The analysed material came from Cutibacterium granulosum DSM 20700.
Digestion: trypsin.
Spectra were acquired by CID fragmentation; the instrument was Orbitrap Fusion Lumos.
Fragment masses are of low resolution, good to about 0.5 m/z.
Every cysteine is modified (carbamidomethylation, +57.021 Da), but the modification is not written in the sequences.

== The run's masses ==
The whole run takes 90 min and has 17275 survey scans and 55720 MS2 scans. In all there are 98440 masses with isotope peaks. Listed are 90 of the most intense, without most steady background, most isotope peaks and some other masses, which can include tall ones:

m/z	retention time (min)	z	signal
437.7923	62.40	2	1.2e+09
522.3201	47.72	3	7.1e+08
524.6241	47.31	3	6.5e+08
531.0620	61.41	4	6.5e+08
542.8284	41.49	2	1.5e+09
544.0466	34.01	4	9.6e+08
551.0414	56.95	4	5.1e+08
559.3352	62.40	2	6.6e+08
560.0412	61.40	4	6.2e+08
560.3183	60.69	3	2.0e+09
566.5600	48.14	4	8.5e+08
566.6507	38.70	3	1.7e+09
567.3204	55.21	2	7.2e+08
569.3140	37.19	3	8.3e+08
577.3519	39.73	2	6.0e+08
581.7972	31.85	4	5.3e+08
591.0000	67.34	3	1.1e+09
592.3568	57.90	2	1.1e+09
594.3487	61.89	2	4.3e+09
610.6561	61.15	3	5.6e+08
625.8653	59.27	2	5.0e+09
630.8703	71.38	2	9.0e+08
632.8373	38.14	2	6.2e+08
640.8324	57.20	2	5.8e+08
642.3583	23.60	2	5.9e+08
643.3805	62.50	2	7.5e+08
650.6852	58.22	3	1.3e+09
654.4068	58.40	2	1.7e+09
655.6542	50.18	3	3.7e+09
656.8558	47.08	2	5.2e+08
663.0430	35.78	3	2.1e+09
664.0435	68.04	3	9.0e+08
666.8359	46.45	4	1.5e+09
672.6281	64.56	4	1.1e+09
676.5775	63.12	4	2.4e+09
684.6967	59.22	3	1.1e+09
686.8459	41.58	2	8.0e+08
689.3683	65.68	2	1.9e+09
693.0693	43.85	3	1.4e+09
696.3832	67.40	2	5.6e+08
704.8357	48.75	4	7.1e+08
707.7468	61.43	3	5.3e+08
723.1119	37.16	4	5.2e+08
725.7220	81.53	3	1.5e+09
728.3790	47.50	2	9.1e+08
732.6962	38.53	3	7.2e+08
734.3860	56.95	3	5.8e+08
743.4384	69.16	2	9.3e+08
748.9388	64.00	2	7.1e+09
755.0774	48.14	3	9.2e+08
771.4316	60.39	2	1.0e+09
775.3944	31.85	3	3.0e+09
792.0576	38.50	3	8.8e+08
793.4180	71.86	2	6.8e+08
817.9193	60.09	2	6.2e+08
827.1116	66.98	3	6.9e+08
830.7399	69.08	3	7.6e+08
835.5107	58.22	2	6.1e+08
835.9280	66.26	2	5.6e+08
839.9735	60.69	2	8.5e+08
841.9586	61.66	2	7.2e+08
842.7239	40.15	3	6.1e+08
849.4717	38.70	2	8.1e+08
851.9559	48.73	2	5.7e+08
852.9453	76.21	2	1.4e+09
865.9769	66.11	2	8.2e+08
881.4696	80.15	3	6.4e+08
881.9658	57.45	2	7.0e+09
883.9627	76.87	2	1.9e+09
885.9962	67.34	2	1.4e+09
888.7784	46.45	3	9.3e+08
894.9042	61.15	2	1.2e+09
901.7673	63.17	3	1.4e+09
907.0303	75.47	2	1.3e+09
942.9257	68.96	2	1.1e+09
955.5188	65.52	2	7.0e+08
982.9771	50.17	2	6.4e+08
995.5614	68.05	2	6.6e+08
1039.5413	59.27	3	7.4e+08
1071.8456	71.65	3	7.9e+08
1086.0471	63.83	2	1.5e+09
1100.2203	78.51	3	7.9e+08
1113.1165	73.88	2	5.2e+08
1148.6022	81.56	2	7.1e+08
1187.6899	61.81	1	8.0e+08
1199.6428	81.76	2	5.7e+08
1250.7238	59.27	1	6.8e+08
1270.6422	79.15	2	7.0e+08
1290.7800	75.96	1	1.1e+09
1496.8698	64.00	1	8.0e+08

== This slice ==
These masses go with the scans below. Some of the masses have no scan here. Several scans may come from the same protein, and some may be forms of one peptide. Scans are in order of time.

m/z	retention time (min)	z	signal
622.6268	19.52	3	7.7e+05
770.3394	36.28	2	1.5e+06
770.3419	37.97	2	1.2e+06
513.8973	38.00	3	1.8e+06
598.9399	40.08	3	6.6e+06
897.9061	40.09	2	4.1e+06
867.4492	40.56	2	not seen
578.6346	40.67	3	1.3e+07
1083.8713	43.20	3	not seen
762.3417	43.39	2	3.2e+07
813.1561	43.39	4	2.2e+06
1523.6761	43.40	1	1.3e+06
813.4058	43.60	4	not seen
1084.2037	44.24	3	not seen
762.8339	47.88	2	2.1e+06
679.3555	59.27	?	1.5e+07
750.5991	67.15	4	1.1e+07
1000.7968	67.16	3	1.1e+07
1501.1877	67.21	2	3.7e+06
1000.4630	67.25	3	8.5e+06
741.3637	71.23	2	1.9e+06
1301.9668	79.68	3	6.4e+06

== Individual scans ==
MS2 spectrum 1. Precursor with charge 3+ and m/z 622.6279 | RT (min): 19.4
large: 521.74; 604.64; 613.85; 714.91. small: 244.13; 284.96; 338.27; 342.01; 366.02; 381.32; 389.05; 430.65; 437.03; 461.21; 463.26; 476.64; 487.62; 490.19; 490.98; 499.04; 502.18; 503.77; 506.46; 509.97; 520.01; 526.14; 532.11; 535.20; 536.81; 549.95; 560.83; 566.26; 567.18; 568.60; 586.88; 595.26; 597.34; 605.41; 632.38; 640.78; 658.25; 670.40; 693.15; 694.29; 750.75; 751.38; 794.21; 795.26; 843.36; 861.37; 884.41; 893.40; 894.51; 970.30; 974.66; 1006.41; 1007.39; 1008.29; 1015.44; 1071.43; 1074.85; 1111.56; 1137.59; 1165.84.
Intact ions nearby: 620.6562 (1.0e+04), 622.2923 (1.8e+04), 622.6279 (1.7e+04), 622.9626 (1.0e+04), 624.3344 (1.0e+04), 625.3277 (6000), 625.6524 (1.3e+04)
Peptide call: VEHAEGHVIVTCEGGDR selected as M+1
ID confidence: 0.85
Not ruled out: something else 0.15
From: Amine oxidase (H641_05123, U1FBD3)
Peak labels:
b3+	366.02
b8++	430.65
b4+	437.03
y9++	503.77
b15+++	526.14
b5+	566.26
b11++	586.88
a6+	595.26
y6+	693.15
y13++	714.91
y7+	794.21
y8+	893.40
y8+ isotope	894.51
y9+	1006.41
y9+ isotope	1007.39
b10+	1071.43

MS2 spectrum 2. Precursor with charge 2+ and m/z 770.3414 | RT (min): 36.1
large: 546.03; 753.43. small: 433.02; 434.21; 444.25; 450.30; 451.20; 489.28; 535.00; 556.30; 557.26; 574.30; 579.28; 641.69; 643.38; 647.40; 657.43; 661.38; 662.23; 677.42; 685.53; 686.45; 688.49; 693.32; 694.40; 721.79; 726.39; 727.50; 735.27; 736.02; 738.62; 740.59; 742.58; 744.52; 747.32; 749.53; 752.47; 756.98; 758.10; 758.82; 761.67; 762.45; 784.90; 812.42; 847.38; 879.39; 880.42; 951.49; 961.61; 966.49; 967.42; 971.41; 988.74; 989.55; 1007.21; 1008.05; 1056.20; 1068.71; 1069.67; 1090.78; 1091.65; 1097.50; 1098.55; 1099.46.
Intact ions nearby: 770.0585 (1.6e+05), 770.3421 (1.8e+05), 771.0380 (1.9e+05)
Peptide call: GLSGQMSWNEGAM(+15.99)R
ID confidence: 0.99
From: Amine oxidase (H641_05123, U1FBD3)
Peak labels:
y4+	450.30
b6-H2O+	556.30
b6+	574.30
y5+	579.28
b7-H2O+	643.38
b7+	661.38
y12++	685.53
y6+	693.32
y6+ isotope	694.40
p-H2O++	761.67
b8+	847.38
y7+	879.39
y7+ isotope	880.42
b9+	961.61
y8+	966.49
y8+ isotope	967.42
y9+	1097.50

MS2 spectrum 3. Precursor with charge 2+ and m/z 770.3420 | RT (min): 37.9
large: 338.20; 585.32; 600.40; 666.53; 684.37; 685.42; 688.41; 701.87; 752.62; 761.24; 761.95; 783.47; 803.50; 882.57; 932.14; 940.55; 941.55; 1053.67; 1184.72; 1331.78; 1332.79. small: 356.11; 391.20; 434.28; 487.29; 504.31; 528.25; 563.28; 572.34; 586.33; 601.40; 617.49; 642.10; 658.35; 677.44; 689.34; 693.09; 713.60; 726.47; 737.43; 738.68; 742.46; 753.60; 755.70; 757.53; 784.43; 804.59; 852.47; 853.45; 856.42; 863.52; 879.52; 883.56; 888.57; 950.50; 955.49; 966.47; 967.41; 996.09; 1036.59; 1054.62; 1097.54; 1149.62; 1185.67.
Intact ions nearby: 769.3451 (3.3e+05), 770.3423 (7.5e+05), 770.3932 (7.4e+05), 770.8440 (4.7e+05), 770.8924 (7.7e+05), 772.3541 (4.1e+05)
Peptide call: GLSGQM(+15.99)SWNEGAMR
ID confidence: 0.99
From: Amine oxidase (H641_05123, U1FBD3)
Peak labels:
y4+	434.28
y5+	563.28
b6-H2O+	572.34
y11++	642.10
y6+ or b7+	677.44
p-H2O++	761.24
y7+ or b8+	863.52
y8+	950.50
y9+	1097.54

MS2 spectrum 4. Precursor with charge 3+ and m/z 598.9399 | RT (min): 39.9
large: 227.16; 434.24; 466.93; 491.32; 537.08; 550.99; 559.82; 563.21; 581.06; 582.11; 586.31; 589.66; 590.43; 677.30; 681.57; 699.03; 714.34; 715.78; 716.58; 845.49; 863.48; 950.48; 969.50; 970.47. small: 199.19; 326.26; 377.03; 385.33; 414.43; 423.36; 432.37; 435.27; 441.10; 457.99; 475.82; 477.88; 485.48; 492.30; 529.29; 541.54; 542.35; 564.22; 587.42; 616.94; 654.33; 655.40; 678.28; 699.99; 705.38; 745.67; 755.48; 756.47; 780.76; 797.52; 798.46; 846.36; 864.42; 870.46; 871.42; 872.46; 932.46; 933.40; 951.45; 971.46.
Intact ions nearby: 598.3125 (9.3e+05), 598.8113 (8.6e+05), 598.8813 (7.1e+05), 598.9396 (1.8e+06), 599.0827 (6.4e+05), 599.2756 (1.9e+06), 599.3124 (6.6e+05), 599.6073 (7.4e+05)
Relative to scan 3, the neutral mass is about 255.13 Da heavier. Recurring here: scan 3's y4+, y5+ and y8+.
Peptide call: DRGLSGQMSWNEGAMR
ID confidence: 0.99
From: Amine oxidase (H641_05123, U1FBD3)
Peak labels:
b8++	423.36
y7++	432.37
y4+	434.24
y4+ isotope	435.27
b9++	466.93
y8++	475.82
b5+	529.29
y9++	541.54
b10++	559.82
y5+	563.21
y5+ isotope	564.22
b6+	586.31
b11++	616.94
y6+	677.30
y6+ isotope	678.28
b12++	681.57
b7+	714.34
b14++	745.67
b8+	845.49
y7+	863.48
y7+ isotope	864.42
b9+	932.46
y8+	950.48
y8+ isotope	951.45

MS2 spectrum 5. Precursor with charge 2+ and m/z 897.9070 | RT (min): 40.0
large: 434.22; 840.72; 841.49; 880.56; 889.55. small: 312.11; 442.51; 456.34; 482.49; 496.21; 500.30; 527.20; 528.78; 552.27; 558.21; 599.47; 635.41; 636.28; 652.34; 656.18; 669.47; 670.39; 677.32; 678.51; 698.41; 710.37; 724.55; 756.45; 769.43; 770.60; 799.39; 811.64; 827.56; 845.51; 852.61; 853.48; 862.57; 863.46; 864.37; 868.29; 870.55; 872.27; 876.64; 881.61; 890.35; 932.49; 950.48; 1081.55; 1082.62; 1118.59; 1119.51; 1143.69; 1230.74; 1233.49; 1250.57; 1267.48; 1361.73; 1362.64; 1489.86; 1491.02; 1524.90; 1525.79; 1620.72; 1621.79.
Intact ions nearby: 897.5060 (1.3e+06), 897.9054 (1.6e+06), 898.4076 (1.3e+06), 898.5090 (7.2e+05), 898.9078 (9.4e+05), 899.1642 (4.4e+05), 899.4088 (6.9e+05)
Same neutral mass as scan 4, at another charge and at about the same time. Shared peaks include that scan's b8+, y4+, y7+ and y8+.
Peptide call: DRGLSGQMSWNEGAMR
ID confidence: 0.99
From: Amine oxidase (H641_05123, U1FBD3)
Peak labels:
b3-NH3+	312.11
y4+	434.22
b8-H2O+	827.56
y15++	840.72
b8+	845.51
y7+	863.46
y7+ isotope	864.37
y8+	950.48
y9+	1081.55
b10+	1118.59
b10+ isotope	1119.51
b12+	1361.73
b14+	1489.86
b14+ isotope	1491.02
b15+	1620.72

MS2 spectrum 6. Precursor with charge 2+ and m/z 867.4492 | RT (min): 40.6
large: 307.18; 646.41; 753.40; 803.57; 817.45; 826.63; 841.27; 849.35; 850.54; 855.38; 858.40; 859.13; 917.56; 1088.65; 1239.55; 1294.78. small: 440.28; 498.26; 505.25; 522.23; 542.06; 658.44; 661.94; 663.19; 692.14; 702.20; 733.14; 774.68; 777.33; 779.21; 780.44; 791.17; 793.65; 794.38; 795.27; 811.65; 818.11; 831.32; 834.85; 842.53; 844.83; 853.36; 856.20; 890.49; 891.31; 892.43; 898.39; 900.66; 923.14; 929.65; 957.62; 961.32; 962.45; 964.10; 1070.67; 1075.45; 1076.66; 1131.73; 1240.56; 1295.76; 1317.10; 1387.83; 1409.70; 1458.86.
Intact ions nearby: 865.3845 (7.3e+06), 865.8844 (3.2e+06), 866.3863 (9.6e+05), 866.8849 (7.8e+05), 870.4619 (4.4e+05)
Peptide call: KPVDYVDRDWLAEK
ID confidence: 0.99
From: Amine oxidase (H641_05123, U1FBD3)
Peak labels:
b3-H2O+	307.18
b4+	440.28
y5+	646.41
y13++	803.57
b7+	817.45
p-H2O++	858.40
y7+	917.56
b9-H2O+	1070.67
b9+	1088.65
y9+	1131.73
y10+	1294.78
y10+ isotope	1295.76
b11+	1387.83
y11+	1409.70
b12+	1458.86

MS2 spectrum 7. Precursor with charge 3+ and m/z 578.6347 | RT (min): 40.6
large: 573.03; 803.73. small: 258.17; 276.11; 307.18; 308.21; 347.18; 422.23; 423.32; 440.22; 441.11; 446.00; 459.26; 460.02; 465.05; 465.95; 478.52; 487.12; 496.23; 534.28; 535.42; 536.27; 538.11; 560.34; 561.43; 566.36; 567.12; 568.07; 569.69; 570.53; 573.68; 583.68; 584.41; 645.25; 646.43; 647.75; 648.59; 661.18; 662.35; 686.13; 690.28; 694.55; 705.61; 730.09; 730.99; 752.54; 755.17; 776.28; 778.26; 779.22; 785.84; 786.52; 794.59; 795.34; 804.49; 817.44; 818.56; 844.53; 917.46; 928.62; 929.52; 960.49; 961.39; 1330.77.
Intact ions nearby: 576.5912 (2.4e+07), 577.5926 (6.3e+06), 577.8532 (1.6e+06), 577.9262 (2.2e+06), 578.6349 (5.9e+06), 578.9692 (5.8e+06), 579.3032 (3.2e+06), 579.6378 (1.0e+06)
Same neutral mass as scan 6, at another charge and at about the same time. Shared peaks include that scan's b4+, b7+, y5+, y7+ and y13++.
Peptide call: KPVDYVDRDWLAEK
ID confidence: 0.99
From: Amine oxidase (H641_05123, U1FBD3)
Peak labels:
y2-H2O+	258.17
y2+	276.11
b3-H2O+	307.18
y3+	347.18
b4-H2O+	422.23
b4-NH3+	423.32
b4+	440.22
b4+ isotope	441.11
y7++	459.26
y11-NH3+++ or y11-H2O+++	465.05
y9++	566.36
p-H2O+++	573.03
y5+	646.43
y10++	647.75
b11++	694.55
y11++	705.61
b12++	730.09
y12++	755.17
b13++ or y13-H2O++	794.59
y13++	803.73
b7+	817.44
b7+ isotope	818.56
y7+	917.46

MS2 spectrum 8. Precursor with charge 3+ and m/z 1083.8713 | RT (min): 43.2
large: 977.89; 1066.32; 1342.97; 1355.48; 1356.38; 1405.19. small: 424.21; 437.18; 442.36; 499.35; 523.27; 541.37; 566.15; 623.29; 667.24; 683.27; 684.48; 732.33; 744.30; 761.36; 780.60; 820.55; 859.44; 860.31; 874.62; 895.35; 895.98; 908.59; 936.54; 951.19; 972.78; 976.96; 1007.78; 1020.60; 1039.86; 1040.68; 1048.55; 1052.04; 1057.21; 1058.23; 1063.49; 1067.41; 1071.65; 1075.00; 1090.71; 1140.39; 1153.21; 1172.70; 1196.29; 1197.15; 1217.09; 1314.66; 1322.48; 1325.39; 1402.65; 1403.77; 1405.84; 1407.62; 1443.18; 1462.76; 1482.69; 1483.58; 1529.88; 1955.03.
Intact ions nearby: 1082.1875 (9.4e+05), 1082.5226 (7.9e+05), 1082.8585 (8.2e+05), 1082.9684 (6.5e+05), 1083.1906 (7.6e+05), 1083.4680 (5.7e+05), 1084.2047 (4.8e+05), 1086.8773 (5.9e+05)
Peptide call: VEHAEGHVIVTCEGGDRFEGSSLVLTTPPR
ID confidence: 0.90
From: Amine oxidase (H641_05123, U1FBD3)
Peak labels:
b4+	437.18
b5+	566.15
b6+	623.29
b12++ or y6-NH3+	667.24
a7+	732.33
y14++	780.60
b8+	859.44
b8+ isotope	860.31
y17++	895.35
y28+++	1007.78
y19++	1039.86
b10+	1071.65
b11+	1172.70
y22++	1196.29
b12-H2O+ or y24++	1314.66
y25++	1342.97
y26++	1407.62
y27++	1443.18

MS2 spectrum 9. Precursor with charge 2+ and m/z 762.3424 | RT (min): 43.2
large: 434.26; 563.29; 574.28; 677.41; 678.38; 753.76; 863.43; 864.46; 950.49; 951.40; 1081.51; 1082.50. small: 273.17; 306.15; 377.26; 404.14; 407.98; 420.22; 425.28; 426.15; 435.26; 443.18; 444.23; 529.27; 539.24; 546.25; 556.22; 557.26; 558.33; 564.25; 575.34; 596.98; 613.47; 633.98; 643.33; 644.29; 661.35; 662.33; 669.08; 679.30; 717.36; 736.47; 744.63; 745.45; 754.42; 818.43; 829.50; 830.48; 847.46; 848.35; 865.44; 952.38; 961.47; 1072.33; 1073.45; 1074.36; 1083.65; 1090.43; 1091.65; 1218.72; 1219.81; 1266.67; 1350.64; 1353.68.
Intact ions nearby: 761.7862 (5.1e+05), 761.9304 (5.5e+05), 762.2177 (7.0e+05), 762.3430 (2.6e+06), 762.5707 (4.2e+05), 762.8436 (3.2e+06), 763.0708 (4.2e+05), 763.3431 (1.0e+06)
Compared with scan 2, this peptide measures about 16.00 Da lighter. Recurring here: scan 2's b6+, b7+, b8+ and b9+. Moved by the same mass: that scan's y4+ to 434.26, y5+ to 563.29, y6+ to 677.41, y7+ to 863.43, y8+ to 950.49.
Peptide call: GLSGQMSWNEGAMR
ID confidence: 0.99
From: Amine oxidase (H641_05123, U1FBD3)
Peak labels:
y2+	306.15
y3+	377.26
b5-H2O+	425.28
b5-NH3+	426.15
y4+	434.26
y4+ isotope	435.26
b5+	443.18
b5+ isotope	444.23
b6-H2O+	556.22
y5+	563.29
y5+ isotope	564.25
b6+	574.28
b6+ isotope	575.34
y11++	633.98
b7-H2O+	643.33
b7+	661.35
b7+ isotope	662.33
y6+	677.41
y6+ isotope	678.38
p-H2O++	753.76
b8-H2O+	829.50
b8-NH3+	830.48
b8+	847.46
b8+ isotope	848.35
y7+	863.43
y7+ isotope	864.46
y8+	950.49
y8+ isotope	951.40
b9+	961.47
b10-NH3+	1073.45
y9+	1081.51
b10+	1090.43
b12+	1218.72
y11+	1266.67
y12+	1353.68

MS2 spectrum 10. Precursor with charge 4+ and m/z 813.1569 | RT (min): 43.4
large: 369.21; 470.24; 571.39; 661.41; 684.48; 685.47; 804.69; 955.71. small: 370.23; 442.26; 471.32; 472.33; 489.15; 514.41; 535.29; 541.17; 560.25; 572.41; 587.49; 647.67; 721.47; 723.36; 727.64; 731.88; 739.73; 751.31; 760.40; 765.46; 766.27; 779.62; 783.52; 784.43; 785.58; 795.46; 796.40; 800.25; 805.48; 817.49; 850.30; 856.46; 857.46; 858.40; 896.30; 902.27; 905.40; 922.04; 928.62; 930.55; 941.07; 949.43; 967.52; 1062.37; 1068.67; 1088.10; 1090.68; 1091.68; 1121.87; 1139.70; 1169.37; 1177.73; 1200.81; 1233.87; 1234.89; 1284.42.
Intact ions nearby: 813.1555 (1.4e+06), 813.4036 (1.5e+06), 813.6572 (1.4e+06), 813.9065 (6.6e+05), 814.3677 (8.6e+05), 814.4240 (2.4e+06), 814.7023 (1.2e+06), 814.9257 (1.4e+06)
Peptide call: VEHAEGHVIVTCEGGDRFEGSSLVLTTPPR
ID confidence: 0.90
From: Amine oxidase (H641_05123, U1FBD3)
Peak labels:
y3+	369.21
y3+ isotope	370.23
y4+	470.24
y4+ isotope	471.32
y5+	571.39
y5+ isotope	572.41
y6+	684.48
y6+ isotope	685.47
b7+	760.40
y7-H2O+	765.46
b15-H2O++ or b22-H2O+++	779.62
y7+	783.52
b19++	1062.37
b20++	1090.68
y21++	1139.70
b22++	1177.73

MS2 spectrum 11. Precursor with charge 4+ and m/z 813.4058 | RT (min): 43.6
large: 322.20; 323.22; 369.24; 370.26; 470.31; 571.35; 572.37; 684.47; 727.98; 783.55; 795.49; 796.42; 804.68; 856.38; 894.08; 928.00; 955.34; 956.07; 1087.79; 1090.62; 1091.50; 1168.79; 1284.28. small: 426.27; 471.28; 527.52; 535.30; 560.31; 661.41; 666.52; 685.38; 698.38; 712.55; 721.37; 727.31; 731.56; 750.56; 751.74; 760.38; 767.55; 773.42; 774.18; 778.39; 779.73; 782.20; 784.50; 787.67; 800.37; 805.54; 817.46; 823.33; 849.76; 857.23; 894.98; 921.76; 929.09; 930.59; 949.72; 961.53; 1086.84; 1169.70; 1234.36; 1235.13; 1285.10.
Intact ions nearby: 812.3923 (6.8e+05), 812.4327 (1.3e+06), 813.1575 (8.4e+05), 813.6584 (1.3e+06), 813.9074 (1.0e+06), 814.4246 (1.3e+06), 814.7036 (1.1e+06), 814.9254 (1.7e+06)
Peptide call: VEHAEGHVIVTCEGGDRFEGSSLVLTTPPR selected as M+1
ID confidence: 0.90
From: Amine oxidase (H641_05123, U1FBD3)
Peak labels:
y3+	369.24
y3+ isotope	370.26
y4+	470.31
y4+ isotope	471.28
y5+	571.35
y5+ isotope	572.37
y6+	684.47
y6+ isotope	685.38
b13++	731.56
b7+	760.38
y7+	783.55
y7+ isotope	784.50
b24+++	856.38
b25+++	894.08
b22-H2O++	1168.79
b23++	1234.36

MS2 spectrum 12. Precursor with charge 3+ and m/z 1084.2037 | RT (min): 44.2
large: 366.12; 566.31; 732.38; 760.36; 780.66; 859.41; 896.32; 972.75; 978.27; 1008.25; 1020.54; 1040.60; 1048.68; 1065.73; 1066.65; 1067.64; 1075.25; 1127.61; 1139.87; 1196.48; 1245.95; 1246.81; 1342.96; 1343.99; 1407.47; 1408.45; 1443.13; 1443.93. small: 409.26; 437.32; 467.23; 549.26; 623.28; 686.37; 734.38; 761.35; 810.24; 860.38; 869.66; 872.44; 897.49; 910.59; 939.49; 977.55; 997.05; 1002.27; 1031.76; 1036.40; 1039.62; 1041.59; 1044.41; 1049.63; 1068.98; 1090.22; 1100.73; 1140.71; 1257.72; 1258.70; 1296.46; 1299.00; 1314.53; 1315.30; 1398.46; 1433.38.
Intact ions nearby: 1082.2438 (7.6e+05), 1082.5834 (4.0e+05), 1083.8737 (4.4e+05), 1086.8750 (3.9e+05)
Peptide call: VEHAEGHVIVTCEGGDRFEGSSLVLTTPPR selected as M+1
ID confidence: 0.90
From: Amine oxidase (H641_05123, U1FBD3)
Peak labels:
b3+	366.12
a4+	409.26
b4+	437.32
b5+	566.31
b6+	623.28
a7+	732.38
y14++	780.66
b8+	859.41
b8+ isotope	860.38
y8+	896.32
y8+ isotope	897.49
y28+++	1008.25
y19++	1039.62
y20++	1090.22
y11+	1127.61
y21++	1139.87
y22++	1196.48
y23++	1245.95
y24++ or b12-H2O+	1314.53
y25++	1342.96
y26++	1407.47
y27++	1443.13

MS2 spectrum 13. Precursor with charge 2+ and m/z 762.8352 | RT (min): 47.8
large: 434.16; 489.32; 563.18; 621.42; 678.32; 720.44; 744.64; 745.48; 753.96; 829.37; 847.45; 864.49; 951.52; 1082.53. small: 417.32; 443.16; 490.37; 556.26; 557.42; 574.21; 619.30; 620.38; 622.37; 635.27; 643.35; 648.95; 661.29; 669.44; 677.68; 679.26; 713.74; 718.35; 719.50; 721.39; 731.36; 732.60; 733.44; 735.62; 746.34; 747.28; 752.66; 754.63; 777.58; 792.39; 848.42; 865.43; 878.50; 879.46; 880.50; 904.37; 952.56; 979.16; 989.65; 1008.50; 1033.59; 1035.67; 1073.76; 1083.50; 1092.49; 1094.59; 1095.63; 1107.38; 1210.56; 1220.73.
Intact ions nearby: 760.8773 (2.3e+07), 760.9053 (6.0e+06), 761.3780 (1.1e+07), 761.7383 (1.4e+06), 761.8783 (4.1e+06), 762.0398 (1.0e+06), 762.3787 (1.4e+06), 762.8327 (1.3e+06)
Against scan 9, this peptide measures about 0.99 Da heavier. The peaks in common include that scan's b5+, b6+, b8+, y4+ and y5+.
Peptide call: GLSGQMSWN(+0.98)EGAMR
ID confidence: 0.99
From: Amine oxidase (H641_05123, U1FBD3)
Peak labels:
y4+	434.16
b5+	443.16
b6-H2O+	556.26
b6-NH3+	557.42
y5+	563.18
b6+	574.21
b7-H2O+	643.35
b7+ or y6-NH3+	661.29
y6+	678.32
y6+ isotope	679.26
p-H2O++	753.96
b8-H2O+	829.37
b8+	847.45
b8+ isotope	848.42
y7+	864.49
y7+ isotope	865.43
y8+	951.52
y8+ isotope	952.56
y9+	1082.53
y9+ isotope	1083.50
y10+	1210.56

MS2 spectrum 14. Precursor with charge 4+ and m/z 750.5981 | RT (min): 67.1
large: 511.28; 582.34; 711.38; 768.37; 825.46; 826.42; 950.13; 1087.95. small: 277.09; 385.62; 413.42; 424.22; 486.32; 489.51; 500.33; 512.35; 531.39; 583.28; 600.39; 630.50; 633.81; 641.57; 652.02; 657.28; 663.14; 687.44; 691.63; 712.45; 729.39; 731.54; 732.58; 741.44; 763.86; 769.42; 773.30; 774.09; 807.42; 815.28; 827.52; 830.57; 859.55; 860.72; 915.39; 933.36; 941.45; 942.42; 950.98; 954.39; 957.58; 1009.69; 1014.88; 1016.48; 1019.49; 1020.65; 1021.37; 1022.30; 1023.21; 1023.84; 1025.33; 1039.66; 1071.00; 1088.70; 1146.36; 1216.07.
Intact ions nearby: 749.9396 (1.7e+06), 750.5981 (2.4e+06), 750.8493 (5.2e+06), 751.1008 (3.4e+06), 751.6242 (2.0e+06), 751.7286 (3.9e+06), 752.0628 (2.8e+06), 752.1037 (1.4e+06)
Peptide call: ITFDTSDDEHHGILLGFFEGGEASGYGK
ID confidence: 0.90
From: Amine oxidase (H641_05123, U1FBD3)
Peak labels:
y9++	413.42
y4+	424.22
y5+	511.28
y6+	582.34
y6+ isotope	583.28
b17+++	633.81
y7+	711.38
y7+ isotope	712.45
b21+++	763.86
y8+	768.37
y8+ isotope	769.42
y9-H2O+	807.42
y9+	825.46
y9+ isotope	826.42
b23+++	830.57
b24+++	859.55
b17++	950.13
y10+	954.39
b18++	1023.84
b19++	1087.95

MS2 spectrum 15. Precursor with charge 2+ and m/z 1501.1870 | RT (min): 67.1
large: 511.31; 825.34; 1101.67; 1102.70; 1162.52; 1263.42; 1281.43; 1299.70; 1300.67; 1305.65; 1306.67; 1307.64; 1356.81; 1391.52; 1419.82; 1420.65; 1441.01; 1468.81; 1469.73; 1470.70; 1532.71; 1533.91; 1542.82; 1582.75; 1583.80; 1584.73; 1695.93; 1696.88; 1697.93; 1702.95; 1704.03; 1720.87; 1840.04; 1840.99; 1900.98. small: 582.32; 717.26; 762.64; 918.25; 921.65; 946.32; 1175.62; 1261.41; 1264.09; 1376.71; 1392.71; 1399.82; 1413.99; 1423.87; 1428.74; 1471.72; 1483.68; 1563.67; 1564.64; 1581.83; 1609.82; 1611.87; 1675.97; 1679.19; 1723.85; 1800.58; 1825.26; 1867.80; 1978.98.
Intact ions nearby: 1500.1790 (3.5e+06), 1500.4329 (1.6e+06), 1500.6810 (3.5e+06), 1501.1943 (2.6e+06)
Peptide call: ITFDTSDDEHHGILLGFFEGGEASGYGK selected as M+2
ID confidence: 0.80
Not ruled out: something else 0.20
From: Amine oxidase (H641_05123, U1FBD3), if the peptide is right
Peak labels:
y5+	511.31
y6+	582.32
y9+	825.34
y11+	1101.67
y13+	1305.65
b13+	1468.81
b14-H2O+	1563.67
b14-H2O+ isotope	1564.64
b14+	1581.83
a16+	1723.85

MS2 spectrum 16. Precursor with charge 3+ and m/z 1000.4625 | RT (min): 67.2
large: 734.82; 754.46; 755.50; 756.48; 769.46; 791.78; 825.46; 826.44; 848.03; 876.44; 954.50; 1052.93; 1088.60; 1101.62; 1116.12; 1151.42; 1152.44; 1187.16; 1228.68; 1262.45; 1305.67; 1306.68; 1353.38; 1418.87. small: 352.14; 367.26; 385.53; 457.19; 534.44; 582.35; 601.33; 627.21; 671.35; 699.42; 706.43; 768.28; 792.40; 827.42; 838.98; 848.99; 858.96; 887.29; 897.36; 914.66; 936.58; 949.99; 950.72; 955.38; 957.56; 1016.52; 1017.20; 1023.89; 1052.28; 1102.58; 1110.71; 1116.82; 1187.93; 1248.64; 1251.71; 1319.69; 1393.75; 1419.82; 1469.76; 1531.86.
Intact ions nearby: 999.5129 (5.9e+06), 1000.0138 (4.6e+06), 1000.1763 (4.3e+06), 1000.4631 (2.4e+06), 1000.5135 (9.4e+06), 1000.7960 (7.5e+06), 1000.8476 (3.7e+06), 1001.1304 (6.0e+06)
Same neutral mass as scan 14, at another charge and at about the same time. The peaks in common include scan 14's b17++, b18++, y6+, y9+ and y10+.
Peptide call: ITFDTSDDEHHGILLGFFEGGEASGYGK
ID confidence: 0.99
From: Amine oxidase (H641_05123, U1FBD3)
Peak labels:
y3+	367.26
y6+	582.35
b13++ or y21-H2O+++	734.82
b14++	791.78
y9+	825.46
b15-H2O++	838.98
b15++	848.03
b16++	876.44
y10-H2O+	936.58
b17++	949.99
y10+	954.50
y10+ isotope	955.38
b18++	1023.89
y11+	1101.62
y11+ isotope	1102.58
y21++	1110.71
b20++	1116.82
y12+	1248.64
y24++	1262.45
y13+	1305.67
y13+ isotope	1306.68
y25++	1319.69
y15+	1531.86

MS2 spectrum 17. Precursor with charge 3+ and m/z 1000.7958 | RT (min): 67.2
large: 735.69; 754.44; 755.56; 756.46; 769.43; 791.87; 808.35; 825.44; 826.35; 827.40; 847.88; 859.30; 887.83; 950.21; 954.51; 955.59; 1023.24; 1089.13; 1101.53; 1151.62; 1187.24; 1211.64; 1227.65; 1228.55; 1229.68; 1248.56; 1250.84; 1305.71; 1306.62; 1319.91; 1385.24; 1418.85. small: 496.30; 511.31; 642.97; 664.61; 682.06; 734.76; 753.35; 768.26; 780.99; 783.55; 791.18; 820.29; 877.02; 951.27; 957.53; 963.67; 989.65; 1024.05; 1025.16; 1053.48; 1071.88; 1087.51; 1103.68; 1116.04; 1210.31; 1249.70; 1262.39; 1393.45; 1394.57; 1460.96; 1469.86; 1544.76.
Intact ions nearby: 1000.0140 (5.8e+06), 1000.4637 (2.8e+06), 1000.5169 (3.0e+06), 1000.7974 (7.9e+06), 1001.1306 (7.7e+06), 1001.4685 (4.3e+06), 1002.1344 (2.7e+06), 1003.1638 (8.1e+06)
Peptide call: ITFDTSDDEHHGILLGFFEGGEASGYGK selected as M+1
ID confidence: 0.99
From: Amine oxidase (H641_05123, U1FBD3)
Peak labels:
y5+	511.31
y23+++ or y9-NH3+	808.35
y9+	825.44
b15++	847.88
b17++	950.21
y10+	954.51
y10+ isotope	955.59
y20++	1053.48
y11+	1101.53
y23++	1211.64
y12+	1248.56
y12+ isotope	1249.70
y24++	1262.39
y13+	1305.71
y13+ isotope	1306.62
y25++	1319.91
y26++	1393.45

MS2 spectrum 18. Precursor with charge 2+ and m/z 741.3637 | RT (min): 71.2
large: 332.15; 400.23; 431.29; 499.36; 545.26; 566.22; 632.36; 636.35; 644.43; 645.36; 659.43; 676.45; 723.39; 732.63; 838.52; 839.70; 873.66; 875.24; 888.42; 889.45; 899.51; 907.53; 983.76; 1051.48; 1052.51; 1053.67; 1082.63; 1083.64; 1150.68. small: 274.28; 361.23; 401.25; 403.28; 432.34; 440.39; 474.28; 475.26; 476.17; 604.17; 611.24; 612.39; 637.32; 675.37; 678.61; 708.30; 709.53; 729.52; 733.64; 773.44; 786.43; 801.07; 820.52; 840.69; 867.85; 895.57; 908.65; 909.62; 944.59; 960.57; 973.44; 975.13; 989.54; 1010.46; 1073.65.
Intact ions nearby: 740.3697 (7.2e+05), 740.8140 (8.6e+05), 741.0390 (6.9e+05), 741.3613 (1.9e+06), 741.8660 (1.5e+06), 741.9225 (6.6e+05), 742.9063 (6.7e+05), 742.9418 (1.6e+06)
Peptide call: AFLVYDEPWWR
ID confidence: 0.99
From: Amine oxidase (H641_05123, U1FBD3)
Peak labels:
b3+	332.15
y2+	361.23
a4+	403.28
b4+	431.29
y9++	632.36
y4+	644.43
y4+ isotope	645.36
b6+	709.53
p-H2O++	732.63
y5+	773.44
b7-H2O+	820.52
b7+	838.52
y6+	888.42
y6+ isotope	889.45
y7+	1051.48
y8+	1150.68

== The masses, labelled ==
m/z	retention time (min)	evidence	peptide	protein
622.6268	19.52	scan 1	VEHAEGHVIVTCEGGDR selected as M+1	Amine oxidase (U1FBD3)
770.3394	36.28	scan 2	GLSGQMSWNEGAM(+15.99)R	Amine oxidase (U1FBD3)
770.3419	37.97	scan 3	GLSGQM(+15.99)SWNEGAMR	Amine oxidase (U1FBD3)
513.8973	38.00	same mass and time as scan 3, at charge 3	GLSGQM(+15.99)SWNEGAMR	Amine oxidase (U1FBD3)
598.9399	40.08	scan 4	DRGLSGQMSWNEGAMR	Amine oxidase (U1FBD3)
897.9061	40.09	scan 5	DRGLSGQMSWNEGAMR	Amine oxidase (U1FBD3)
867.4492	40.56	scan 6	KPVDYVDRDWLAEK	Amine oxidase (U1FBD3)
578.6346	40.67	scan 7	KPVDYVDRDWLAEK	Amine oxidase (U1FBD3)
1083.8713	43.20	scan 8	VEHAEGHVIVTCEGGDRFEGSSLVLTTPPR	Amine oxidase (U1FBD3)
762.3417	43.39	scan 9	GLSGQMSWNEGAMR	Amine oxidase (U1FBD3)
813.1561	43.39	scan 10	VEHAEGHVIVTCEGGDRFEGSSLVLTTPPR	Amine oxidase (U1FBD3)
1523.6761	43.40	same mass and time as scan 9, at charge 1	GLSGQMSWNEGAMR	Amine oxidase (U1FBD3)
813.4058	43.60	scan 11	VEHAEGHVIVTCEGGDRFEGSSLVLTTPPR selected as M+1	Amine oxidase (U1FBD3)
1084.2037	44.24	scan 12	VEHAEGHVIVTCEGGDRFEGSSLVLTTPPR selected as M+1	Amine oxidase (U1FBD3)
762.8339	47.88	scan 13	GLSGQMSWN(+0.98)EGAMR	Amine oxidase (U1FBD3)
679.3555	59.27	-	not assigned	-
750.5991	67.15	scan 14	ITFDTSDDEHHGILLGFFEGGEASGYGK	Amine oxidase (U1FBD3)
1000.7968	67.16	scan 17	ITFDTSDDEHHGILLGFFEGGEASGYGK selected as M+1	Amine oxidase (U1FBD3)
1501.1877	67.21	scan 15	ITFDTSDDEHHGILLGFFEGGEASGYGK selected as M+2 (uncertain)	Amine oxidase (U1FBD3), if the peptide is right
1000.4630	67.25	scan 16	ITFDTSDDEHHGILLGFFEGGEASGYGK	Amine oxidase (U1FBD3)
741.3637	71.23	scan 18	AFLVYDEPWWR	Amine oxidase (U1FBD3)
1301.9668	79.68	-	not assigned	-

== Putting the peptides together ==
- Scans 1, 2, 3, 4, 5, 6, 7, 8, 9, 10, 11, 12, 13, 14, 16, 17 and 18: 7 peptides of Amine oxidase (H641_05123, U1FBD3). These scans cover residues 236-265, 295-349 and 373-386 of its 453 residues. Scan 15 may belong here too.